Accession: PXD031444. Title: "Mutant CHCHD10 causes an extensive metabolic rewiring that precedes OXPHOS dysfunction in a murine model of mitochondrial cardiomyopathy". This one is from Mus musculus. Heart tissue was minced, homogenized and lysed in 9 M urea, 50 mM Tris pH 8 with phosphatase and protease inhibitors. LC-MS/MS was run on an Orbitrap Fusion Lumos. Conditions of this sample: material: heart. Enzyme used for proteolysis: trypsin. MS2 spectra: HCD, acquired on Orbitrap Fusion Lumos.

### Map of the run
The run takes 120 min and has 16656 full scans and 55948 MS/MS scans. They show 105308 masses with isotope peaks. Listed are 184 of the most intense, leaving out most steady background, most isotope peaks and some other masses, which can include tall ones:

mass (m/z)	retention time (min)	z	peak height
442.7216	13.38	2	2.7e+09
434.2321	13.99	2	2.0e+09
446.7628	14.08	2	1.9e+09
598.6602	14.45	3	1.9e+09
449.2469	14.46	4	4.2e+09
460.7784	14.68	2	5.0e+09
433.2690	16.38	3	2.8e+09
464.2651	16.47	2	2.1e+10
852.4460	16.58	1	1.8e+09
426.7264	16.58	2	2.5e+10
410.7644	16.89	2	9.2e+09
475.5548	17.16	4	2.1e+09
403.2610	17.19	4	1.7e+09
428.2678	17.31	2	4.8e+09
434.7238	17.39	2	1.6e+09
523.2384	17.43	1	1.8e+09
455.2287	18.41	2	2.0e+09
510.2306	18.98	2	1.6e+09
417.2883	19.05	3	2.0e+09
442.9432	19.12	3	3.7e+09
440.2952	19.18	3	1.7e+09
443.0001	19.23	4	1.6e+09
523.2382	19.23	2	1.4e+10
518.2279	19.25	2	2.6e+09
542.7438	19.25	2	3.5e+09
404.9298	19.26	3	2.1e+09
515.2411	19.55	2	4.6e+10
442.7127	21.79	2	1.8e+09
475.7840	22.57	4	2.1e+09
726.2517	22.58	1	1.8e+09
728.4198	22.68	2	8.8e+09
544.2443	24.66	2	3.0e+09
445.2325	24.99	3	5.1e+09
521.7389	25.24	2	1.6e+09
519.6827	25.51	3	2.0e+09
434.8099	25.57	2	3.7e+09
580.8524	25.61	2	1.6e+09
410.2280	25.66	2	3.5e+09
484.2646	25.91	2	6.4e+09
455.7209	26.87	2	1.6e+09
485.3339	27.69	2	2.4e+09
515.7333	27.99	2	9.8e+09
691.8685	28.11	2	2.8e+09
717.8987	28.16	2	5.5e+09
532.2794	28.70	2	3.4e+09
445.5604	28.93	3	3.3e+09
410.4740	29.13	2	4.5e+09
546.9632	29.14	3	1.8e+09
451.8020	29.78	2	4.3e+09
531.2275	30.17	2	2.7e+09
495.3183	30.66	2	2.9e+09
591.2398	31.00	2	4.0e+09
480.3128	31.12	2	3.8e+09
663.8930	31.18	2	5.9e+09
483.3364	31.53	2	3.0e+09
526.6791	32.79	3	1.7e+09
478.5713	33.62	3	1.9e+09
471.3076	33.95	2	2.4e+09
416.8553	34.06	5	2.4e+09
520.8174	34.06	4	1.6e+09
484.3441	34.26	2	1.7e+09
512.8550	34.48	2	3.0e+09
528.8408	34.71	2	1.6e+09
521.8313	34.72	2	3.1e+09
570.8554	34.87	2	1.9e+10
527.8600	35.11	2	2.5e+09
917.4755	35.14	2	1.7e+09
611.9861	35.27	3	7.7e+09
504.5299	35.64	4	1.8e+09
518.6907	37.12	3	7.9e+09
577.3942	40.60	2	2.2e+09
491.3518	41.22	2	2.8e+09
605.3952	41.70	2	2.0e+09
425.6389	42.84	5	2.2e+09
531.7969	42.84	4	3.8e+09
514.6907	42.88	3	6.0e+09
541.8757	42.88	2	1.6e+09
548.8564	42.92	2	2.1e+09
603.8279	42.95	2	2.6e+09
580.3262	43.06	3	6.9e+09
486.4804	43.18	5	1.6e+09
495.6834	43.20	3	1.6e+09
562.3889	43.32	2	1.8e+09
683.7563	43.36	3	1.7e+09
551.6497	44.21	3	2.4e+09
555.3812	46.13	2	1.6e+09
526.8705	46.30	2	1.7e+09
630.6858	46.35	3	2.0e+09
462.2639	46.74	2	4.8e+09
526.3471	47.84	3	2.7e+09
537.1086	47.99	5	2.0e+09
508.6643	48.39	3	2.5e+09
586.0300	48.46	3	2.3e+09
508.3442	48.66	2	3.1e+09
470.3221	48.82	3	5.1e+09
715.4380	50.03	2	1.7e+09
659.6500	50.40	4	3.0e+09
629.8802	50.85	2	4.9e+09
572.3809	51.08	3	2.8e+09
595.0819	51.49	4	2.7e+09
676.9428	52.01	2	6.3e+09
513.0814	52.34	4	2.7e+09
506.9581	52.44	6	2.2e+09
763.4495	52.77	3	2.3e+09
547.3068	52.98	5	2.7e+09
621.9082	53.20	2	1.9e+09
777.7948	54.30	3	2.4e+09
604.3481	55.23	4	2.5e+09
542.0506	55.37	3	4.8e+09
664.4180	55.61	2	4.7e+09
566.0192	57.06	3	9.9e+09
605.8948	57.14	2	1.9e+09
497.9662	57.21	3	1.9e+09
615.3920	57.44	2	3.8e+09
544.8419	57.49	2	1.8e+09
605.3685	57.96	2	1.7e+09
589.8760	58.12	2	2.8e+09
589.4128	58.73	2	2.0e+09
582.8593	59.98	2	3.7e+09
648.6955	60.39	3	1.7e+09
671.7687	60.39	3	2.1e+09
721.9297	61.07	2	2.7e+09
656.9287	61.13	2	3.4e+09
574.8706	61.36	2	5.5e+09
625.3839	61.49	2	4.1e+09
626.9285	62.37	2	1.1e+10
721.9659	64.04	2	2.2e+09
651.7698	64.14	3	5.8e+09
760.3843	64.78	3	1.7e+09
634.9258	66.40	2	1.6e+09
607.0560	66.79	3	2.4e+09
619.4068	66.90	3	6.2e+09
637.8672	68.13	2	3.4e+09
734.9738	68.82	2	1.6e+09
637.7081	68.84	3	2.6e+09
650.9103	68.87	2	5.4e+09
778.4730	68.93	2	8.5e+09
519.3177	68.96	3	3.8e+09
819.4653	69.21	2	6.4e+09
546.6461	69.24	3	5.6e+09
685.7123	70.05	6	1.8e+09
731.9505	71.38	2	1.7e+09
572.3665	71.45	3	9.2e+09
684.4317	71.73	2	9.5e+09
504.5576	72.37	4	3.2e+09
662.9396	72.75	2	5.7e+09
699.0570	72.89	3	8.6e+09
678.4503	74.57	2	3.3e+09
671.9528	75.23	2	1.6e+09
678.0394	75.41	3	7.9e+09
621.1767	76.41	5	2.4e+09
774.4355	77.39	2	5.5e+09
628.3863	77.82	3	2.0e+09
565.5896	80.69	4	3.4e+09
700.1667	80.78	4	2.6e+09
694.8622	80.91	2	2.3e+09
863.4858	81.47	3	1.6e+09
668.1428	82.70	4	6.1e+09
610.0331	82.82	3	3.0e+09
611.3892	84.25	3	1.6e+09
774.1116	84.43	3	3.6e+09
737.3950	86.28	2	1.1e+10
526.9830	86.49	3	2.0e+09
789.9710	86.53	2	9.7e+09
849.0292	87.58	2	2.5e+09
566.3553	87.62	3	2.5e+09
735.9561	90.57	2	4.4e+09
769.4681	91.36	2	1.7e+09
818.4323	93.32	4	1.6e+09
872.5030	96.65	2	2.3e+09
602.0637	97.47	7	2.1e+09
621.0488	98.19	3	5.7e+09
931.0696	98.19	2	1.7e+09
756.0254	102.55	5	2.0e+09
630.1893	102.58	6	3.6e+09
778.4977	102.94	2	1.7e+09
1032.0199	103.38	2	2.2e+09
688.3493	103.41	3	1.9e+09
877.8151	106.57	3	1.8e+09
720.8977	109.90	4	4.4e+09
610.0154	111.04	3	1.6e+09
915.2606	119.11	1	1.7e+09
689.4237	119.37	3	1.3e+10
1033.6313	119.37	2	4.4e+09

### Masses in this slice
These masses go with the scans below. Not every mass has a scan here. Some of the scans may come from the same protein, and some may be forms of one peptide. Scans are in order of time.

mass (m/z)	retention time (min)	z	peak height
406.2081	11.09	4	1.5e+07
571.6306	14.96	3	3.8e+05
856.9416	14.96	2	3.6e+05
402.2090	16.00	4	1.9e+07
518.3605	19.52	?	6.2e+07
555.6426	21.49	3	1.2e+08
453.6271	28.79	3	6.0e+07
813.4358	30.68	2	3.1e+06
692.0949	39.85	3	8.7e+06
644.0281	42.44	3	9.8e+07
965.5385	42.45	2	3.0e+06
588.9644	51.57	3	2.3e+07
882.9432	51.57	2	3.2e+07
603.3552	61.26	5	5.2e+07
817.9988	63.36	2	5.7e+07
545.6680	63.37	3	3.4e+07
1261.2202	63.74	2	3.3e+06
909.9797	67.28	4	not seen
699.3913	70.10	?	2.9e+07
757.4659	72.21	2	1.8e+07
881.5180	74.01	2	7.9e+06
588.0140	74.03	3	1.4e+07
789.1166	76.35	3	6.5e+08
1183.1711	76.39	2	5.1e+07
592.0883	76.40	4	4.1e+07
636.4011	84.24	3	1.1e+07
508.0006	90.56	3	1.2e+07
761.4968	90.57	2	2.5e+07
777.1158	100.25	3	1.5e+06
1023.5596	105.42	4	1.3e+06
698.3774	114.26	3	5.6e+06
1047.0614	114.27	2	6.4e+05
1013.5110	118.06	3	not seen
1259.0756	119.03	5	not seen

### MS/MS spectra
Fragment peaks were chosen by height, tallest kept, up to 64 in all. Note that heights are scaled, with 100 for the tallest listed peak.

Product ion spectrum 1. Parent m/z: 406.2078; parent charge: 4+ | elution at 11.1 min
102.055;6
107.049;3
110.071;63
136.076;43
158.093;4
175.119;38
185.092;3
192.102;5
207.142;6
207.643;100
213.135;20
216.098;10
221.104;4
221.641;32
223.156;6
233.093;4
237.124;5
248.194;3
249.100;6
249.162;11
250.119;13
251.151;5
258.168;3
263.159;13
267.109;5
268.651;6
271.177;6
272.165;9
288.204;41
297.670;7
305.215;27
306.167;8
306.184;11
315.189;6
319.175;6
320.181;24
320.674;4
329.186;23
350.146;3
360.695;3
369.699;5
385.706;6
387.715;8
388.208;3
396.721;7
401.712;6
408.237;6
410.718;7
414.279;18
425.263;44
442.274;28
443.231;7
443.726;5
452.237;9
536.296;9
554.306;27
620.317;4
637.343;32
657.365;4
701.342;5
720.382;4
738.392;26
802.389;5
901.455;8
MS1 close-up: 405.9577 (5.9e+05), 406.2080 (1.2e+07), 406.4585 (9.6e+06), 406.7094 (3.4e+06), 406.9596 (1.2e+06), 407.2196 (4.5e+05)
Sequences that fit:
* [TMTpro]-HTNYTM[Oxidation]EHIR, probability 50%
* [TMTpro]-HTNYTM[Oxidation]EHLR, probability 50%
The I/L forms fit the peaks equally well.
Protein: Alpha-actinin-2 (Actn2, Q9JI91) (or a close relative)
Labelled peaks for the first candidate: 102.055 E immonium; 110.071 H immonium; 136.076 Y immonium; 158.093 y1-NH3; 175.119 y1; 213.135 y3²⁺; 216.098 TN internal; 221.641 b1²⁺; 223.156 HI-CO internal; 249.100 EH-H2O internal; 251.151 HI internal; 263.159 b2-H2O²⁺; 267.109 EH internal; 268.651 y4-H2O²⁺; 271.177 y2-NH3; 272.165 b2²⁺; 288.204 y2; 305.215 cleaved tag; 320.181 b3-H2O²⁺; 320.674 b3-NH3²⁺; 329.186 b3²⁺; 408.237 y3-NH3; 410.718 b4²⁺; 414.279 a1; 425.263 y3; 442.274 b1; 452.237 b5-H2O²⁺; 536.296 y4-H2O; 554.306 y4; 637.343 y5-CH4SO; 657.365 b3; 701.342 y5; 738.392 y6-CH4SO; 802.389 y6; 901.455 y7-CH4SO

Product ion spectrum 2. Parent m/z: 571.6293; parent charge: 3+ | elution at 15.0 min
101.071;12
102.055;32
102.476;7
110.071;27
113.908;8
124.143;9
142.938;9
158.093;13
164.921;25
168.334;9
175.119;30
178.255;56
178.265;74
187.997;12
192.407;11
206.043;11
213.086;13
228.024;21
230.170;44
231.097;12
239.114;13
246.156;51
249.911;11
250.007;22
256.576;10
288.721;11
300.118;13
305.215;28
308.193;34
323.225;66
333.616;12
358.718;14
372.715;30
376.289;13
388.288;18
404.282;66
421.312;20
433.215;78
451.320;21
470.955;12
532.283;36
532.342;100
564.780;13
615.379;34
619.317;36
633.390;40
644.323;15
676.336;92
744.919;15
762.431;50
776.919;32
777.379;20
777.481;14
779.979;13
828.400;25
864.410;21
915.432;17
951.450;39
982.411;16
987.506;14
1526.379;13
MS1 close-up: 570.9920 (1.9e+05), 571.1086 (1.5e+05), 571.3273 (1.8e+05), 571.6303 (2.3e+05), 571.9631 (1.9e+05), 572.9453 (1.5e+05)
Sequences that fit:
* [TMTpro]-VQTESSTGSVGSNR, probability 99%
Protein: Protein pelota homolog (Pelo, Q80X73)
Labelled peaks: 101.071 Q immonium; 102.055 E immonium; 158.093 y1-NH3; 175.119 y1; 213.086 TE-H2O internal; 231.097 TE internal; 305.215 cleaved tag; 376.289 a1; 404.282 b1; 433.215 y4; 532.283 y5; 532.342 b2; 615.379 b3-H2O; 619.317 y6; 633.390 b3; 676.336 y7; 762.431 b4; 777.379 y8; 864.410 y9; 951.450 y10

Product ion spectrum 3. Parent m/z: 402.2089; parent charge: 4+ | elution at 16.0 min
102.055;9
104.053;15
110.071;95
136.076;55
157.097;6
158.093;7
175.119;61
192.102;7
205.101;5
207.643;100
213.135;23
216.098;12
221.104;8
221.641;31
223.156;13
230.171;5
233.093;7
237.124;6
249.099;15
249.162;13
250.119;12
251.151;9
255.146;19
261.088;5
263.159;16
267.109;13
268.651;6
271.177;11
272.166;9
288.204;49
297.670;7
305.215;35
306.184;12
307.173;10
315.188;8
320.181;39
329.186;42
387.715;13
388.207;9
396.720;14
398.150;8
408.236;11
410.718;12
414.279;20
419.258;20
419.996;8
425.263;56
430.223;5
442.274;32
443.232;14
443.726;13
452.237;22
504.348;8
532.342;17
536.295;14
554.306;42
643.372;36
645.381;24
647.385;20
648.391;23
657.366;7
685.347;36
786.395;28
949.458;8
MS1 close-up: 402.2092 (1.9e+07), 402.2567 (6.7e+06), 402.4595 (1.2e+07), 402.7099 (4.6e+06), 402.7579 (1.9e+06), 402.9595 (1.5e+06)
Sequences that fit:
* [TMTpro]-HTNYTMEHIR, probability 50%
* [TMTpro]-HTNYTMEHLR, probability 50%
The I/L forms fit the peaks equally well.
Protein: Alpha-actinin-2 (Actn2, Q9JI91) (or a close relative)
Labelled peaks for the first candidate: 102.055 E immonium; 104.053 M immonium; 110.071 H immonium; 136.076 Y immonium; 158.093 y1-NH3; 175.119 y1; 213.135 y3²⁺; 216.098 TN internal; 221.641 b1²⁺; 223.156 HI-CO internal; 249.099 EH-H2O internal; 251.151 HI internal; 263.159 b2-H2O²⁺; 267.109 EH internal; 268.651 y4-H2O²⁺; 271.177 y2-NH3; 272.166 b2²⁺; 288.204 y2; 305.215 cleaved tag; 320.181 b3-H2O²⁺; 329.186 b3²⁺; 398.150 MEH internal; 408.236 y3-NH3; 410.718 b4²⁺; 414.279 a1; 425.263 y3; 442.274 b1; 452.237 b5-H2O²⁺; 536.295 y4-H2O; 554.306 y4; 657.366 b3; 685.347 y5; 786.395 y6; 949.458 y7

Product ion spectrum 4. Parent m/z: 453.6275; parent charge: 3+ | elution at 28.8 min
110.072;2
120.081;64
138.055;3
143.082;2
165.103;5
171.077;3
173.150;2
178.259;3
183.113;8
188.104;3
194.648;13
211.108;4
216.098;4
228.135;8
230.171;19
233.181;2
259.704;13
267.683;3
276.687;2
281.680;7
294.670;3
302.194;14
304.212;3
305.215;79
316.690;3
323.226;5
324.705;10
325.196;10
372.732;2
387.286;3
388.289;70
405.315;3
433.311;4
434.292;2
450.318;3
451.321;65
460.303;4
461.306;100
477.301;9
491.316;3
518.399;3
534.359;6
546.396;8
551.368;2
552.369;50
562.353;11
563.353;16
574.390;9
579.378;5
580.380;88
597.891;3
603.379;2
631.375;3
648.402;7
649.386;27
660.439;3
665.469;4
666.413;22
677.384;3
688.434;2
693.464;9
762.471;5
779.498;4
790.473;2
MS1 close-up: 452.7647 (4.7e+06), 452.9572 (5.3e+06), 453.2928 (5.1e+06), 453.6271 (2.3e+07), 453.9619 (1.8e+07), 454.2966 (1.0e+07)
Sequences that fit:
* [TMTpro]-GVTSILPVLR, probability 85%
Protein: Stalled ribosome sensor GCN1 (Gcn1, E9PVA8)
Labelled peaks: 305.215 cleaved tag; 433.311 a2; 461.306 b2; 534.359 a3; 562.353 b3; 580.380 y5-NH3; 631.375 b4-H2O; 649.386 b4; 693.464 y6-NH3; 762.471 b5; 779.498 y7-H2O

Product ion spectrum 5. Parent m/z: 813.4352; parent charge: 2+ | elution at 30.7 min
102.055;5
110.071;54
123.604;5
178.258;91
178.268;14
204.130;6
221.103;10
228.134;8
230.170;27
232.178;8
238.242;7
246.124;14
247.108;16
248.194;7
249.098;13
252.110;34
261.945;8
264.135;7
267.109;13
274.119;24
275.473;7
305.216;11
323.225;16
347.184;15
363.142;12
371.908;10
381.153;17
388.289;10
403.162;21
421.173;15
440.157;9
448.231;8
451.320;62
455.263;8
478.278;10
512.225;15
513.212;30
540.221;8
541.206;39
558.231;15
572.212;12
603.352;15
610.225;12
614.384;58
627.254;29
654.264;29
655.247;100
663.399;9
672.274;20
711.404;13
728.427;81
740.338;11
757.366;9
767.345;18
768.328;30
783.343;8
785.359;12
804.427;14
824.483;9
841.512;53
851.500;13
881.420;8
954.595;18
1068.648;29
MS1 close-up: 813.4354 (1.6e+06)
Sequences that fit:
* QYEHNIINYK[TMTpro], probability 99%
Protein: Alpha-actinin-2 (Actn2, Q9JI91)
Labelled peaks: 102.055 E immonium; 110.071 H immonium; 228.134 NI internal; 249.098 EH-H2O internal; 252.110 HN internal; 264.135 a2; 267.109 EH internal; 274.119 b2-H2O; 305.216 cleaved tag; 363.142 EHN-H2O internal; 381.153 EHN internal; 403.162 b3-H2O; 421.173 b3; 451.320 y1; 455.263 NIIN internal; 478.278 HNII internal; 540.221 b4-H2O; 541.206 b4-NH3; 558.231 b4; 603.352 y7²⁺; 614.384 y2; 654.264 b5-H2O; 655.247 b5-NH3; 672.274 b5; 711.404 y3-NH3; 728.427 y3; 757.366 a6; 767.345 b6-H2O; 768.328 b6-NH3; 785.359 b6; 804.427 parent-H2O²⁺; 824.483 y4-NH3; 841.512 y4; 881.420 b7-NH3; 954.595 y5; 1068.648 y6

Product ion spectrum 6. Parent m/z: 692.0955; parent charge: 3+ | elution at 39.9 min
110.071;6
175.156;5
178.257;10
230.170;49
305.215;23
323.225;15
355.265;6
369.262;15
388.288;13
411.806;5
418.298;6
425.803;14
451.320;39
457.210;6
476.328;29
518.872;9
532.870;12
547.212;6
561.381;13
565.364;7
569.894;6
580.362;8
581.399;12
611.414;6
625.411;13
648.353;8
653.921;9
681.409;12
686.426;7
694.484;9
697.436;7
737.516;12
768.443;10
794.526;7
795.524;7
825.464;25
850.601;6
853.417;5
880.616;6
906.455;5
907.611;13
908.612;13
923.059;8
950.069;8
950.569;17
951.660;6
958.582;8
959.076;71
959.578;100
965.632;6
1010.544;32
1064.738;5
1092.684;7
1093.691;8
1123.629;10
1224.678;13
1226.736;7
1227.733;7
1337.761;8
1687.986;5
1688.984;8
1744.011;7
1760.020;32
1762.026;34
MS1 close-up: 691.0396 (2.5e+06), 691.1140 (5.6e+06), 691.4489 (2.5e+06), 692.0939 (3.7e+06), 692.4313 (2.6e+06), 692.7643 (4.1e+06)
Sequences that fit:
* [TMTpro]-K[TMTpro]ITIGQGSTEK[TMTpro], probability 99%
Protein: Monofunctional C1-tetrahydrofolate synthase, mitochondrial (Mthfd1l, Q3V3R1)
Labelled peaks: 305.215 cleaved tag; 369.262 b1²⁺; 425.803 b2²⁺; 451.320 y1; 476.328 b3²⁺; 532.870 b4²⁺; 561.381 b5²⁺; 580.362 y2; 625.411 b6²⁺; 653.921 b7²⁺; 681.409 y3; 686.426 parent-NH3³⁺; 697.436 b8²⁺; 737.516 b1; 768.443 y4; 825.464 y5; 850.601 b2; 1010.544 y7; 1064.738 b4; 1123.629 y8; 1224.678 y9; 1337.761 y10

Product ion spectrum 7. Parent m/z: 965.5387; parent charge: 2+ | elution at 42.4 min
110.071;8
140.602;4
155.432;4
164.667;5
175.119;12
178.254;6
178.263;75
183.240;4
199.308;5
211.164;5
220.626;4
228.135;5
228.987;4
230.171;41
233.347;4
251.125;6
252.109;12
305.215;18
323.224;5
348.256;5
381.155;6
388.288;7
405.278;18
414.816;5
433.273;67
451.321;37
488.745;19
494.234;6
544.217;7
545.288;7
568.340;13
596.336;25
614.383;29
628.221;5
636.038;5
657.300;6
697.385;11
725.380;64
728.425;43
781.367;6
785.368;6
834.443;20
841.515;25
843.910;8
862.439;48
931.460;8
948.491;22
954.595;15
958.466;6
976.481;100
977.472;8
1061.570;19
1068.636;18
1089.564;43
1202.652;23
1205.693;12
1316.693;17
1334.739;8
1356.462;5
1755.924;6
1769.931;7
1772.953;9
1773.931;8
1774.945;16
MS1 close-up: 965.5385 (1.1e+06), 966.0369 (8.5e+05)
Compared with scan 5, the neutral mass is about 304.21 Da heavier. The peaks in common include that scan's y1, y2, y3, y4, y5 and y6. Shifted by that mass: that scan's b3 to 725.380, b4 to 862.439, b5 to 976.481, b6 to 1089.564.
Sequences that fit:
* [TMTpro]-QYEHNIINYK[TMTpro], probability 99%
Protein: Alpha-actinin-2 (Actn2, Q9JI91)
Labelled peaks: 110.071 H immonium; 228.135 NI internal; 252.109 HN internal; 305.215 cleaved tag; 381.155 EHN internal; 405.278 a1; 433.273 b1; 451.321 y1; 488.745 b5²⁺; 494.234 EHNI internal; 544.217 YEHN internal; 545.288 b6²⁺; 568.340 a2; 596.336 b2; 614.383 y2; 697.385 a3; 725.380 b3; 728.425 y3; 834.443 a4; 841.515 y4; 862.439 b4; 948.491 a5; 954.595 y5; 958.466 b5-H2O; 976.481 b5; 1061.570 a6; 1068.636 y6; 1089.564 b6; 1202.652 b7; 1205.693 y7; 1316.693 b8; 1334.739 y8

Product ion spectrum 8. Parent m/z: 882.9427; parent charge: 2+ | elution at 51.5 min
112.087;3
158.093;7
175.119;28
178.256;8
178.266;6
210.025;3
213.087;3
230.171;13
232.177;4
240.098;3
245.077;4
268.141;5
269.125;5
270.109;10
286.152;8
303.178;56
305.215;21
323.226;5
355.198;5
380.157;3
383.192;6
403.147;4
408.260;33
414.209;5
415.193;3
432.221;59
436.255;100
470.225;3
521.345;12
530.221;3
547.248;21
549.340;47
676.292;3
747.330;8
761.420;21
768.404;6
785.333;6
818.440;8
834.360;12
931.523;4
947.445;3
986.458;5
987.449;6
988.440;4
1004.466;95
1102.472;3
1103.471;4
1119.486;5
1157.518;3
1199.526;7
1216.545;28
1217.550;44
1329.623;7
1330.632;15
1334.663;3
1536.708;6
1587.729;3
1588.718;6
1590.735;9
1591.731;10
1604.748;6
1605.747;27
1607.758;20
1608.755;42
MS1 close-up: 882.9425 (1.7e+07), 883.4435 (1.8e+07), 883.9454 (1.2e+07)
Sequences that fit:
* [TMTpro]-MLPDGLSAEDEQR, probability 99%
Protein: Mitochondrial coenzyme A diphosphatase NUDT8 (Nudt8, Q9CR24)
Labelled peaks: 112.087 R-NH3 immonium; 158.093 y1-NH3; 175.119 y1; 213.087 PD internal; 245.077 ED internal; 270.109 PDG internal; 286.152 y2-NH3; 303.178 y2; 305.215 cleaved tag; 383.192 LPDG internal; 403.147 SAED internal; 408.260 a1; 414.209 y3-H2O; 415.193 y3-NH3; 432.221 y3; 436.255 b1; 470.225 PDGLS internal; 521.345 a2; 530.221 y4-NH3; 547.248 y4; 549.340 b2; 676.292 y5; 747.330 y6; 761.420 b4; 818.440 b5; 834.360 y7; 931.523 b6; 947.445 y8; 986.458 y9-H2O; 1004.466 y9; 1102.472 y10-NH3; 1103.471 y10-NH3 isotope; 1119.486 y10; 1199.526 y11-NH3; 1216.545 y11; 1329.623 y12

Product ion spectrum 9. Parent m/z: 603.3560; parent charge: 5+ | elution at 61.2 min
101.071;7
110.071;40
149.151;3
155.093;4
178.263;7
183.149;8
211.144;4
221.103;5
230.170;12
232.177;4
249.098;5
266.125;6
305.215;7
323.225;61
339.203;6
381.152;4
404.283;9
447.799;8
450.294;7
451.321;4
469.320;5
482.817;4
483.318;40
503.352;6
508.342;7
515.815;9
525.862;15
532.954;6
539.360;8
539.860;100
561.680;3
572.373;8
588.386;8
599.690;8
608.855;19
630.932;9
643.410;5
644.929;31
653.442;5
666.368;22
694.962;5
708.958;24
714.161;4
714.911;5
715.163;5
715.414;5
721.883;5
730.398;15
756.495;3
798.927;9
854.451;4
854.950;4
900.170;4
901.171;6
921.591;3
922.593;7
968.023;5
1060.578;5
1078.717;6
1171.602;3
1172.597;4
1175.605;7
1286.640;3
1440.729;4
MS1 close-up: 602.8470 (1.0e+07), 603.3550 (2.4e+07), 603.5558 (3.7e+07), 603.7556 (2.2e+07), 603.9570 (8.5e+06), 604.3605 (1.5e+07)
Sequences that fit: no peptide assigned

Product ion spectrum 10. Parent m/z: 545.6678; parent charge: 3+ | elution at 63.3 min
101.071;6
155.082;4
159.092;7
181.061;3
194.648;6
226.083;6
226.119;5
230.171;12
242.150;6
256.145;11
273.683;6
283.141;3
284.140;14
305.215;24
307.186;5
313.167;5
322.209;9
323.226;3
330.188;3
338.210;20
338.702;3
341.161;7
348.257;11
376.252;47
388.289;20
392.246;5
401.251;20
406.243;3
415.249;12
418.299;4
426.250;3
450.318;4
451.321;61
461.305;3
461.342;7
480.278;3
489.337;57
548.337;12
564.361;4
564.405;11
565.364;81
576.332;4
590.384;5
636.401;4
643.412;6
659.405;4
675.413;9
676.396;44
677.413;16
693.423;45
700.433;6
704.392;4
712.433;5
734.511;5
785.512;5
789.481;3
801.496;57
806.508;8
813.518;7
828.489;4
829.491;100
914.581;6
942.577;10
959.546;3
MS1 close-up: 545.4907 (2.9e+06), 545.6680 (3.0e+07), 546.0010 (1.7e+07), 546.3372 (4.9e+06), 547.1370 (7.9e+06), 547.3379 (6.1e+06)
Sequences that fit:
* [TMTpro]-AIGPWIQNK[TMTpro], probability 99%
Protein: Alpha-actinin-2 (Actn2, Q9JI91)
Labelled peaks: 101.071 Q immonium; 155.082 GP internal; 159.092 W immonium; 242.150 IQ internal; 256.145 PW-CO internal; 284.140 PW internal; 305.215 cleaved tag; 338.702 y3-NH3²⁺; 341.161 GPW internal; 348.257 a1; 376.252 b1; 451.321 y1; 461.342 a2; 489.337 b2; 548.337 y2-NH3; 565.364 y2; 643.412 b4; 675.413 y3-H2O; 676.396 y3-NH3; 693.423 y3; 789.481 y4-NH3; 801.496 a5; 806.508 y4; 829.491 b5; 914.581 a6; 942.577 b6

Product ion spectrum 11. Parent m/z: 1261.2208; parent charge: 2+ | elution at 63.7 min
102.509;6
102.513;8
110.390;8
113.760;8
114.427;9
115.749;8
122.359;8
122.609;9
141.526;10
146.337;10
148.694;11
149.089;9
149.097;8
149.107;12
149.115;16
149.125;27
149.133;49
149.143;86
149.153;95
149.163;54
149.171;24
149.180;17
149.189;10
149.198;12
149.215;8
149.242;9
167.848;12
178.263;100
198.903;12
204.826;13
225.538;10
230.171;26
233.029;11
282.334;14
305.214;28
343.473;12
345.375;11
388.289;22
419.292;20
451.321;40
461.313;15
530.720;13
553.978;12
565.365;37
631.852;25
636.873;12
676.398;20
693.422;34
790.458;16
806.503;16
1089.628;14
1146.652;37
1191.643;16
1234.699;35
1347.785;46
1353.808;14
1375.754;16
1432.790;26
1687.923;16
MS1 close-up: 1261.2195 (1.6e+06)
Relative to scan 10, this peptide measures about 886.45 Da heavier. Shared peaks include that scan's y1, y2, y3 and y4. Moved by the same mass: that scan's b2 to 1375.754 (b10 here).
Sequences that fit:
* [TMTpro]-RQFAAQANAIGPWIQNK[TMTpro], probability 99%
Protein: Alpha-actinin-2 (Actn2, Q9JI91)
Labelled peaks: 305.214 cleaved tag; 451.321 y1; 461.313 b1; 565.365 y2; 631.852 b9²⁺; 676.398 y3-NH3; 693.422 y3; 790.458 b4-NH3; 806.503 y4; 1089.628 y6; 1146.652 y7; 1191.643 b8; 1375.754 b10; 1432.790 b11

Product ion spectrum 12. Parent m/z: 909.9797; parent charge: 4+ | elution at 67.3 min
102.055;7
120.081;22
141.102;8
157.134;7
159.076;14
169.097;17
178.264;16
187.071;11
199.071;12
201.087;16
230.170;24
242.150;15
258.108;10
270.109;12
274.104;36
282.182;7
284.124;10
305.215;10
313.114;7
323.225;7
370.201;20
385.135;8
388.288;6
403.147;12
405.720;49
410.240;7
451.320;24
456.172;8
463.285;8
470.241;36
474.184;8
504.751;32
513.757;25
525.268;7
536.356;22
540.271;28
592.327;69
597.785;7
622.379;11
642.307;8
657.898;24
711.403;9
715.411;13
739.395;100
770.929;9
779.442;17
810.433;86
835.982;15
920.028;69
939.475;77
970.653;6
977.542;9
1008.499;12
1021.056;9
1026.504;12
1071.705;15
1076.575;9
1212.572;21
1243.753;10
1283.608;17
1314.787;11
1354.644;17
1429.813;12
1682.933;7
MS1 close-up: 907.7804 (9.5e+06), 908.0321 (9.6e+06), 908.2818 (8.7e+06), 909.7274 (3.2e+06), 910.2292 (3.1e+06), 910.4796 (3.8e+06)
Sequences that fit:
* [TMTpro]-GTEFAESADAALQSDPALQDAGDTSK[TMTpro]K[TMTpro] at M+1, probability 98%
Protein: Glycophorin-C (Gypc, Q78HU7)
Labelled peaks: 102.055 E immonium; 120.081 F immonium; 141.102 PA-CO internal; 159.076 SA internal; 169.097 PA internal; 187.071 AD internal; 201.087 AE internal; 242.150 LQ internal; 258.108 ADA internal; 274.104 SAD internal; 282.182 PAL internal; 284.124 DPA internal; 305.215 cleaved tag; 403.147 ESAD internal; 410.240 PALQ internal; 451.320 y1; 463.285 b2; 525.268 PALQD internal; 536.356 y4²⁺; 592.327 b3; 622.379 y6²⁺; 657.898 y7²⁺; 711.403 a4; 715.411 y8²⁺; 739.395 b4; 770.929 y9-NH3²⁺; 779.442 y9²⁺; 810.433 b5; 835.982 y10²⁺; 920.028 y12²⁺; 939.475 b6; 970.653 y3; 977.542 y13²⁺; 1008.499 b7-H2O; 1021.056 y14²⁺; 1026.504 b7; 1071.705 y4; 1076.575 y15-NH3²⁺; 1212.572 b9; 1243.753 y6; 1283.608 b10; 1314.787 y7; 1354.644 b11; 1429.813 y8

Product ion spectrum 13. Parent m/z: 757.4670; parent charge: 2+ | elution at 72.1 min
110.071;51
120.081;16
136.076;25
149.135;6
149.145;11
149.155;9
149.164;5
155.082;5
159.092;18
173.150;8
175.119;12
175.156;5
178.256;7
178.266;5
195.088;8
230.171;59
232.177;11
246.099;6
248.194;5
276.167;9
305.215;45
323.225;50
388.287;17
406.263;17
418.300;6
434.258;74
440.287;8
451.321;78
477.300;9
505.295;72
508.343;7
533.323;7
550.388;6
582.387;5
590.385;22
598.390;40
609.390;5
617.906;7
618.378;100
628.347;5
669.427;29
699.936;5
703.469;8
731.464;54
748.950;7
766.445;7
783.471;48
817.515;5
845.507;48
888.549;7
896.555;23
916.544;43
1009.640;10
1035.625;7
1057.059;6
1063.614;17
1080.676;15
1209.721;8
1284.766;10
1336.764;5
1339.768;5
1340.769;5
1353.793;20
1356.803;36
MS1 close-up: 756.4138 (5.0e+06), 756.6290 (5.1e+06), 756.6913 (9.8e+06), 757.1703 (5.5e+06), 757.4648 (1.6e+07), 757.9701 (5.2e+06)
Sequences that fit:
* [TMTpro]-EALINAFK[TMTpro], probability 99%
Protein: [Pyruvate dehydrogenase [acetyl-transferring]]-phosphatase 1, mitochondrial (Pdp1, Q3UV70)
Labelled peaks: 120.081 F immonium; 305.215 cleaved tag; 406.263 a1; 434.258 b1; 451.321 y1; 477.300 a2; 505.295 b2; 590.385 a3; 598.390 y2; 618.378 b3; 669.427 y3; 703.469 a4; 731.464 b4; 748.950 parent-NH3²⁺; 766.445 y4-NH3; 783.471 y4; 817.515 a5; 845.507 b5; 888.549 a6; 896.555 y5; 916.544 b6; 1009.640 y6; 1035.625 a7; 1063.614 b7; 1080.676 y7

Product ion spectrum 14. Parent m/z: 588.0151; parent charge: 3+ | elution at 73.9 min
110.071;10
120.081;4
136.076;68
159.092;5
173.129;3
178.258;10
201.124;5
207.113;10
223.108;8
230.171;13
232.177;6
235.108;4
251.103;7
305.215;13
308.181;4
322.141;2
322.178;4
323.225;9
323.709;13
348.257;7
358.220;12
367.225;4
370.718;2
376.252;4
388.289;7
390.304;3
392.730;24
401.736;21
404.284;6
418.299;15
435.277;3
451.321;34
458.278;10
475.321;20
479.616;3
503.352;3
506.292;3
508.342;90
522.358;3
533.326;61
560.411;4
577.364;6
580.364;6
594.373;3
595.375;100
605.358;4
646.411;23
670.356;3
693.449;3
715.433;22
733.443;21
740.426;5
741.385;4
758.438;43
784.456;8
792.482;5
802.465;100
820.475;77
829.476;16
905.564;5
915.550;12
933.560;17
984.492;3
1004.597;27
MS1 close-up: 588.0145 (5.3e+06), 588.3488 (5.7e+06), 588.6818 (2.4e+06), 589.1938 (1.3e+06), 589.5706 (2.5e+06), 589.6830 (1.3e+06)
Sequences that fit:
* [TMTpro]-LDLSSLAYSGK[TMTpro], probability 99%
Protein: Frataxin, mitochondrial (Fxn, O35943)
Labelled peaks: 136.076 Y immonium; 173.129 LS-CO internal; 201.124 LS internal; 207.113 AY-CO internal; 223.108 YS-CO internal; 235.108 AY internal; 251.103 YS internal; 305.215 cleaved tag; 322.141 AYS internal; 370.718 y4-H2O²⁺; 390.304 a1; 418.299 b1; 451.321 y1; 506.292 y7-H2O²⁺; 508.342 y2; 533.326 b2; 577.364 y3-H2O; 595.375 y3; 646.411 b3; 715.433 b4-H2O; 733.443 b4; 740.426 y4-H2O; 758.438 y4; 792.482 a5; 802.465 b5-H2O; 820.475 b5; 829.476 y5; 905.564 a6; 915.550 b6-H2O; 933.560 b6; 1004.597 b7

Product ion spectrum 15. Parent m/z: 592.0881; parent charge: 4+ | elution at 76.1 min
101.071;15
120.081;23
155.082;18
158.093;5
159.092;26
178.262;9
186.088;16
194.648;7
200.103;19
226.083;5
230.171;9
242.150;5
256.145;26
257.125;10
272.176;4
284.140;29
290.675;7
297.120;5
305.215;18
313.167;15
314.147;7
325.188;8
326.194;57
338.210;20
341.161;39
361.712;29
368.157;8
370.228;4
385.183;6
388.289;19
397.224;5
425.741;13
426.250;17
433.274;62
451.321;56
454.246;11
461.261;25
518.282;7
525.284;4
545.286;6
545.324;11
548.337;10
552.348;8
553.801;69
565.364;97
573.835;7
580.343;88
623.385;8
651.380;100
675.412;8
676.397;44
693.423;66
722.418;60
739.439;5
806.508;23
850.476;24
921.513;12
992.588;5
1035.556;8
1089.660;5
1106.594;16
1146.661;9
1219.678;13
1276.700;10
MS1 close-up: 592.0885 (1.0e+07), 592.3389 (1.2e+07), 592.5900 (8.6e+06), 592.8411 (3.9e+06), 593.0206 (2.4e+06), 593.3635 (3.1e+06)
Relative to scan 11, this peptide measures about 156.10 Da lighter. Recurring here: scan 11's y1, y2, y3, y4 and y7. Moved by the same mass: that scan's b8 to 1035.556 (b7 here), b11 to 1276.700 (b10 here).
Sequences that fit:
* [TMTpro]-QFAAQANAIGPWIQNK[TMTpro], probability 99%
Protein: Alpha-actinin-2 (Actn2, Q9JI91)
Labelled peaks: 101.071 Q immonium; 120.081 F immonium; 155.082 GP internal; 158.093 AN-CO internal; 159.092 W immonium; 186.088 AN internal; 200.103 AQ internal; 242.150 IQ internal; 256.145 PW-CO internal; 257.125 ANA internal; 284.140 PW internal; 305.215 cleaved tag; 314.147 QAN internal; 341.161 GPW internal; 385.183 AQAN internal; 397.224 PWI internal; 433.274 b1; 451.321 y1; 454.246 IGPW internal; 525.284 PWIQ internal; 545.324 y6²⁺; 548.337 y2-NH3; 552.348 a2; 565.364 y2; 573.835 y7²⁺; 580.343 b2; 623.385 a3; 651.380 b3; 675.412 y3-H2O; 676.397 y3-NH3; 693.423 y3; 722.418 b4; 806.508 y4; 850.476 b5; 921.513 b6; 992.588 y5; 1035.556 b7; 1106.594 b8; 1146.661 y7; 1219.678 b9; 1276.700 b10

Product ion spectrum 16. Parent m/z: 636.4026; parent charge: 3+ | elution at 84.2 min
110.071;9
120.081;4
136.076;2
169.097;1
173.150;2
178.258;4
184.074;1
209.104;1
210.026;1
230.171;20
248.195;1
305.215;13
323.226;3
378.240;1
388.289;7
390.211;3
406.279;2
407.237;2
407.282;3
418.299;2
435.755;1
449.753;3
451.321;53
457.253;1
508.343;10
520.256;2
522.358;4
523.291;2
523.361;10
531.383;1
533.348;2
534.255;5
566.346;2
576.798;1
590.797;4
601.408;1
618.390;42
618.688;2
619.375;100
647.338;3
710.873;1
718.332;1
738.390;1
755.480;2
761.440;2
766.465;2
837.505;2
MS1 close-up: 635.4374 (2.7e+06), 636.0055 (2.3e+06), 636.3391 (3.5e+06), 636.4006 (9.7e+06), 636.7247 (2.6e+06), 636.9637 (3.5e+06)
Sequences that fit: unassigned

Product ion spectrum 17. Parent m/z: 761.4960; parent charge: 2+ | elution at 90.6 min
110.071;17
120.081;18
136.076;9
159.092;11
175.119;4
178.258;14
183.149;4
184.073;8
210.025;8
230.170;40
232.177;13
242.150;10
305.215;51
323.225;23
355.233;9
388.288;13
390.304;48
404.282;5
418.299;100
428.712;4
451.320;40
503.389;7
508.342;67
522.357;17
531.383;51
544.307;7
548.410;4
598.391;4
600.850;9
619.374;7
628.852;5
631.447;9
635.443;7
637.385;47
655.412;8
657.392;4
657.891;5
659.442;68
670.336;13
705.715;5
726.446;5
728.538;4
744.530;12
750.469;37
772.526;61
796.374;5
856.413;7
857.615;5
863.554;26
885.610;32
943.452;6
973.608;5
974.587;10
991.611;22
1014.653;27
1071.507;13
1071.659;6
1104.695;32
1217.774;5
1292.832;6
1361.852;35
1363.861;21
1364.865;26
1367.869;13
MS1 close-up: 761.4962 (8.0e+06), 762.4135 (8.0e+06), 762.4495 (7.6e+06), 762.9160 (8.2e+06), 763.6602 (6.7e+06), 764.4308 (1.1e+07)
Sequences that fit:
* [TMTpro]-IIQLIEGK[TMTpro], probability 99%
Protein: 3'(2'),5'-bisphosphate nucleotidase 1 (Bpnt1, A0A1B0GRV0)
Labelled peaks: 242.150 IQ internal; 305.215 cleaved tag; 355.233 IQL internal; 390.304 a1; 418.299 b1; 451.320 y1; 503.389 a2; 508.342 y2; 531.383 b2; 619.374 y3-H2O; 631.447 a3; 637.385 y3; 659.442 b3; 744.530 a4; 750.469 y4; 772.526 b4; 857.615 a5; 863.554 y5; 885.610 b5; 973.608 y6-H2O; 974.587 y6-NH3; 991.611 y6; 1014.653 b6; 1104.695 y7

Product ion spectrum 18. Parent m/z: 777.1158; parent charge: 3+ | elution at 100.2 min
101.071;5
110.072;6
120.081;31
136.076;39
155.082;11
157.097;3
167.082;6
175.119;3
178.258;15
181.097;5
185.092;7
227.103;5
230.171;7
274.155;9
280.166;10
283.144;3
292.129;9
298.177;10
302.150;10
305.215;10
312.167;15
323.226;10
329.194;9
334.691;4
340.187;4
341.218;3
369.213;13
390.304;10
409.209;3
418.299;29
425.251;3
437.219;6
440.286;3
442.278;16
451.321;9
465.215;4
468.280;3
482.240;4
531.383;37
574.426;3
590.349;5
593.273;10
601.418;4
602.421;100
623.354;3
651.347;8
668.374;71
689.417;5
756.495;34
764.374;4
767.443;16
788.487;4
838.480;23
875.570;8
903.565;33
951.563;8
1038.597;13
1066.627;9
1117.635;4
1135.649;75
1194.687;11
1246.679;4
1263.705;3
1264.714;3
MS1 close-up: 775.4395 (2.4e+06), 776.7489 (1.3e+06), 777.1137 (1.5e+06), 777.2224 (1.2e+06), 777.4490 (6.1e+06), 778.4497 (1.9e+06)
Sequences that fit:
* [TMTpro]-LLAPGFYQPSLAVPELPRG, probability 99%
Protein: Mitochondrial coenzyme A diphosphatase NUDT8 (Nudt8, Q9CR24)
Labelled peaks: 101.071 Q immonium; 120.081 F immonium; 136.076 Y immonium; 155.082 PG internal; 157.097 PS-CO internal; 167.082 PS-H2O internal; 185.092 PS internal; 227.103 PE internal; 280.166 PSL-H2O internal; 292.129 YQ internal; 298.177 PSL internal; 302.150 PGF internal; 305.215 cleaved tag; 312.167 y3-NH3; 329.194 y3; 334.691 y6²⁺; 340.187 PEL internal; 369.213 PSLA internal; 390.304 a1; 418.299 b1; 425.251 y4-NH3; 442.278 y4; 465.215 PGFY internal; 468.280 PSLAV internal; 531.383 b2; 574.426 a3; 593.273 PGFYQ internal; 602.421 b3; 623.354 y12-H2O²⁺; 651.347 y6-NH3; 668.374 y6; 756.495 b5; 767.443 y7; 838.480 y8; 875.570 a6; 903.565 b6; 951.563 y9; 1038.597 y10; 1066.627 b7; 1117.635 y11-H2O; 1135.649 y11; 1194.687 b8; 1246.679 y12-NH3; 1263.705 y12; 1264.714 y12 isotope

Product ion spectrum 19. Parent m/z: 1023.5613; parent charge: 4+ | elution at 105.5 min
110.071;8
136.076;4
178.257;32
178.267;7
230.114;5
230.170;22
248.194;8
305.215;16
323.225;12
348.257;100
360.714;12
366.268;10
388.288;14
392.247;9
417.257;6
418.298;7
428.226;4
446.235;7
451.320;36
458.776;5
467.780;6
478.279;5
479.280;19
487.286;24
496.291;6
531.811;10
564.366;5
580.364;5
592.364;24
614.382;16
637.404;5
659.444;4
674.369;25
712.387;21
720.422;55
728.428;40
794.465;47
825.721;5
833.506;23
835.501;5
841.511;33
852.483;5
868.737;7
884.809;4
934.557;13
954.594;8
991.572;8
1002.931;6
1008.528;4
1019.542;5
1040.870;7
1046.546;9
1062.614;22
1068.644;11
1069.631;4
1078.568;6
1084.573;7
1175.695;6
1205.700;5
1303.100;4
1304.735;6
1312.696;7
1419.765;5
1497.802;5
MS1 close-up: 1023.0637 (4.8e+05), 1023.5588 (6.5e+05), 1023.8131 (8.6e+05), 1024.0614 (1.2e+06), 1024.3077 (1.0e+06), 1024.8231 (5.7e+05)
Relative to scan 7, this peptide measures about 2161.15 Da heavier. Shared peaks include scan 7's y1, y2, y3, y4, y5, y6 and y7.
Sequences that fit:
* [TMTpro]-SSIQITGALEDQMNQLK[TMTpro]QYEHNIINYK[TMTpro], probability 99%
Protein: Alpha-actinin-2 (Actn2, Q9JI91)
Labelled peaks: 110.071 H immonium; 136.076 Y immonium; 230.114 TGA internal; 305.215 cleaved tag; 392.247 b1; 451.320 y1; 478.279 HNII internal; 479.280 b2; 564.366 a3; 592.364 b3; 614.382 y2; 720.422 b4; 728.428 y3; 833.506 b5; 841.511 y4; 934.557 b6; 954.594 y5; 991.572 b7; 1008.528 b21³⁺; 1046.546 b22³⁺; 1062.614 b8; 1068.644 y6; 1175.695 b9; 1205.700 y7; 1304.735 b10; 1419.765 b11; 1497.802 y9

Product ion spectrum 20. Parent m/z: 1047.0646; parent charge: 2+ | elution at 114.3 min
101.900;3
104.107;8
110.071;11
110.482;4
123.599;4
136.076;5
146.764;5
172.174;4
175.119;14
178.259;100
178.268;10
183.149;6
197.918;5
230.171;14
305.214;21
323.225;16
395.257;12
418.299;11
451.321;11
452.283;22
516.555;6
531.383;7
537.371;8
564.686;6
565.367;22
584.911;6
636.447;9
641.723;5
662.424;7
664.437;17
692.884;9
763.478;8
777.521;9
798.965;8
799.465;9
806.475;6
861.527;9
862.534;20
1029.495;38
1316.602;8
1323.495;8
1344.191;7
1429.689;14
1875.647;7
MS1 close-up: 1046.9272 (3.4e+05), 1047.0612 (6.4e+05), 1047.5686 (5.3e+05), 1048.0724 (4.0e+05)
Sequences that fit:
* [TMTpro]-FLVLATDGLWETMHR, probability 90%
Protein: [Pyruvate dehydrogenase [acetyl-transferring]]-phosphatase 1, mitochondrial (Pdp1, Q3UV70)
Labelled peaks: 110.071 H immonium; 175.119 y1; 305.214 cleaved tag; 452.283 b1; 537.371 a2; 565.367 b2; 636.447 a3; 664.437 b3; 777.521 b4; 1029.495 y8; 1316.602 y11; 1429.689 y12

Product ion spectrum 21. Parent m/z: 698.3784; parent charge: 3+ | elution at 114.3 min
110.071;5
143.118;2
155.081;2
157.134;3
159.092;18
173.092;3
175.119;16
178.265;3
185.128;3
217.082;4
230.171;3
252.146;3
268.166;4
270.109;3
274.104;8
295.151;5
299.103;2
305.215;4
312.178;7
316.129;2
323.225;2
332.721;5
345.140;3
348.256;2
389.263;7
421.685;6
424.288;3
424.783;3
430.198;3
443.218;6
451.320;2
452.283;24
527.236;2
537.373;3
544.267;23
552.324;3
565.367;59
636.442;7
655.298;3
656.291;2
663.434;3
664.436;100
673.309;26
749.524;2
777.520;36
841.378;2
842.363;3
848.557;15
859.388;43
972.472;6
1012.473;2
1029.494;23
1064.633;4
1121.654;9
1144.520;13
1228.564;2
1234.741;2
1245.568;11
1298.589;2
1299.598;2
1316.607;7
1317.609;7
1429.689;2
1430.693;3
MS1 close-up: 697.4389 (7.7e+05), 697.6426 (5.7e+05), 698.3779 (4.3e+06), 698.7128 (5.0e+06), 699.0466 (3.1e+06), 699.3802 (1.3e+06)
The same neutral mass as scan 20, at another charge and at about the same time. Shared peaks include scan 20's b1, b2, b3, b4, y1, y8, y11 and y12.
Sequences that fit:
* [TMTpro]-FLVLATDGLWETMHR, probability 99%
Protein: [Pyruvate dehydrogenase [acetyl-transferring]]-phosphatase 1, mitochondrial (Pdp1, Q3UV70)
Labelled peaks: 110.071 H immonium; 155.081 AT-H2O internal; 157.134 LA-CO internal; 159.092 W immonium; 173.092 AT internal; 175.119 y1; 185.128 LA internal; 217.082 TD internal; 274.104 TDG internal; 295.151 y2-NH3; 305.215 cleaved tag; 312.178 y2; 316.129 WE internal; 345.140 ATDG internal; 421.685 y6-NH3²⁺; 424.288 a1; 430.198 y6²⁺; 443.218 y3; 452.283 b1; 527.236 y4-NH3; 537.373 a2; 544.267 y4; 565.367 b2; 636.442 a3; 655.298 y5-H2O; 664.436 b3; 673.309 y5; 749.524 a4; 777.520 b4; 841.378 y6-H2O; 842.363 y6-NH3; 848.557 b5; 859.388 y6; 972.472 y7; 1012.473 y8-NH3; 1029.494 y8; 1064.633 b7; 1121.654 b8; 1144.520 y9; 1234.741 b9; 1245.568 y10; 1298.589 y11-H2O; 1299.598 y11-H2O isotope; 1316.607 y11; 1317.609 y11 isotope; 1429.689 y12; 1430.693 y12 isotope

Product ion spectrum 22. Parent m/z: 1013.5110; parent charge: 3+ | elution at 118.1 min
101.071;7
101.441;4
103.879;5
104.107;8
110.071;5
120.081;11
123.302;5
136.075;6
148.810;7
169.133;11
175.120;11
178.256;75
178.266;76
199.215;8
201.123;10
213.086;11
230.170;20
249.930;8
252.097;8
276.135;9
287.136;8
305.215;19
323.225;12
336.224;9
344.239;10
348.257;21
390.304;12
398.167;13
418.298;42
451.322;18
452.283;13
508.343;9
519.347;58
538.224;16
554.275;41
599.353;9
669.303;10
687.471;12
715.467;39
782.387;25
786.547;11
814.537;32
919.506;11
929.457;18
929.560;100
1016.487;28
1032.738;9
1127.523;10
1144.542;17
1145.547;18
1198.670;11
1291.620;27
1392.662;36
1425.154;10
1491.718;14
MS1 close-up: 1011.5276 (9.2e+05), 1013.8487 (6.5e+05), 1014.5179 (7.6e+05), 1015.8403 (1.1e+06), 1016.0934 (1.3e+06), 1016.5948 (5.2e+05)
Sequences that fit:
* [TMTpro]-IM[Oxidation]TLVDPNGQGTVTFQSFIDFMTR, probability 90%
Protein: Alpha-actinin-2 (Actn2, Q9JI91)
Labelled peaks: 101.071 Q immonium; 120.081 F immonium; 175.120 y1; 287.136 QGT internal; 305.215 cleaved tag; 390.304 a1; 418.298 b1; 554.275 y4; 669.303 y5; 715.467 b4-CH4SO; 782.387 y6; 814.537 b5-CH4SO; 929.457 y7; 929.560 b6-CH4SO; 1016.487 y8; 1127.523 y9-NH3; 1144.542 y9; 1145.547 y9 isotope; 1291.620 y10; 1392.662 y11; 1491.718 y12

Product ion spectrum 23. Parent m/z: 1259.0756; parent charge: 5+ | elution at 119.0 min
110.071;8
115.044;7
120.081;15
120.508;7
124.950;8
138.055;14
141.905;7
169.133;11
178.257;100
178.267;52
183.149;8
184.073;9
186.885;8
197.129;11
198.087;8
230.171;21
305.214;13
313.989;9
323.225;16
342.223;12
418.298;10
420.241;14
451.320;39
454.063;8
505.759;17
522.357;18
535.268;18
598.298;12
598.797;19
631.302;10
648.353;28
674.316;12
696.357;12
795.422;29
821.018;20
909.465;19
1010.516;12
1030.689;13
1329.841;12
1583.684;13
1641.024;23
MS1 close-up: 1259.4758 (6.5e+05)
Sequences that fit: no confident match

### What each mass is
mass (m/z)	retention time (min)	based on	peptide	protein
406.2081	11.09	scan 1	[TMTpro]-HTNYTM[Oxidation]EHIR (I or L uncertain)	Actn2 (or a close relative)
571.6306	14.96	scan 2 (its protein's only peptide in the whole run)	[TMTpro]-VQTESSTGSVGSNR	Pelo (rests on one peptide)
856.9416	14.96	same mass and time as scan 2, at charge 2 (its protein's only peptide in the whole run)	[TMTpro]-VQTESSTGSVGSNR	Pelo (rests on one peptide)
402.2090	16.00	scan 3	[TMTpro]-HTNYTMEHIR (I or L uncertain)	Actn2 (or a close relative)
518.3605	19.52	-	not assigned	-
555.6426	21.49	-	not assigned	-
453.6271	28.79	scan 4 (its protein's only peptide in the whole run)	[TMTpro]-GVTSILPVLR	Gcn1 (rests on one peptide)
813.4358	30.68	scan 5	QYEHNIINYK[TMTpro]	Actn2
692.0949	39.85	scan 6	[TMTpro]-K[TMTpro]ITIGQGSTEK[TMTpro]	Mthfd1l
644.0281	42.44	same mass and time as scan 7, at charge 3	[TMTpro]-QYEHNIINYK[TMTpro]	Actn2
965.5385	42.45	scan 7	[TMTpro]-QYEHNIINYK[TMTpro]	Actn2
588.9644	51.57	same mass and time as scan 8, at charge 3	[TMTpro]-MLPDGLSAEDEQR	Nudt8
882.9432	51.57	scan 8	[TMTpro]-MLPDGLSAEDEQR	Nudt8
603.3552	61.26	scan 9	not assigned	-
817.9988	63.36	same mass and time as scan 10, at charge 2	[TMTpro]-AIGPWIQNK[TMTpro]	Actn2
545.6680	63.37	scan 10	[TMTpro]-AIGPWIQNK[TMTpro]	Actn2
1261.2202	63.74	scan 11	[TMTpro]-RQFAAQANAIGPWIQNK[TMTpro]	Actn2
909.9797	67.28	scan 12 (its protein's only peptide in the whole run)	[TMTpro]-GTEFAESADAALQSDPALQDAGDTSK[TMTpro]K[TMTpro] at M+1	Gypc (rests on one peptide)
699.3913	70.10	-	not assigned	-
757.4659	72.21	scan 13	[TMTpro]-EALINAFK[TMTpro]	Pdp1
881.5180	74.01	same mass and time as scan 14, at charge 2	[TMTpro]-LDLSSLAYSGK[TMTpro]	Fxn
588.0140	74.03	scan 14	[TMTpro]-LDLSSLAYSGK[TMTpro]	Fxn
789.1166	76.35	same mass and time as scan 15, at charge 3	[TMTpro]-QFAAQANAIGPWIQNK[TMTpro]	Actn2
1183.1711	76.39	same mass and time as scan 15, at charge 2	[TMTpro]-QFAAQANAIGPWIQNK[TMTpro]	Actn2
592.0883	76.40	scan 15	[TMTpro]-QFAAQANAIGPWIQNK[TMTpro]	Actn2
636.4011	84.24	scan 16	not assigned	-
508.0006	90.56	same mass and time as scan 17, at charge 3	[TMTpro]-IIQLIEGK[TMTpro]	Bpnt1
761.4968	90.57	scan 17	[TMTpro]-IIQLIEGK[TMTpro]	Bpnt1
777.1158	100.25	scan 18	[TMTpro]-LLAPGFYQPSLAVPELPRG	Nudt8
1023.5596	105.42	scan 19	[TMTpro]-SSIQITGALEDQMNQLK[TMTpro]QYEHNIINYK[TMTpro]	Actn2
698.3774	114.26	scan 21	[TMTpro]-FLVLATDGLWETMHR	Pdp1
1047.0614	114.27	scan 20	[TMTpro]-FLVLATDGLWETMHR	Pdp1
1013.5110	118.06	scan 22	[TMTpro]-IM[Oxidation]TLVDPNGQGTVTFQSFIDFMTR	Actn2
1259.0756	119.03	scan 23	not assigned	-

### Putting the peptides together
- Scans 1, 3, 5, 7, 10, 11, 15, 19 and 22: 7 peptides of Alpha-actinin-2 (Actn2, Q9JI91). These scans cover residues 640-656, 663-689, 712-721 and 797-820 of its 894 residues. 1 of the peptides could also come from a close relative.
- Scans 8 and 18: 2 peptides of Mitochondrial coenzyme A diphosphatase NUDT8 (Nudt8, Q9CR24). These scans cover residues 1-13 and 192-210 of its 210 residues.
- Scans 13, 20 and 21: 2 peptides of [Pyruvate dehydrogenase [acetyl-transferring]]-phosphatase 1, mitochondrial (Pdp1, Q3UV70). These scans cover residues 234-241 and 412-426 of its 538 residues.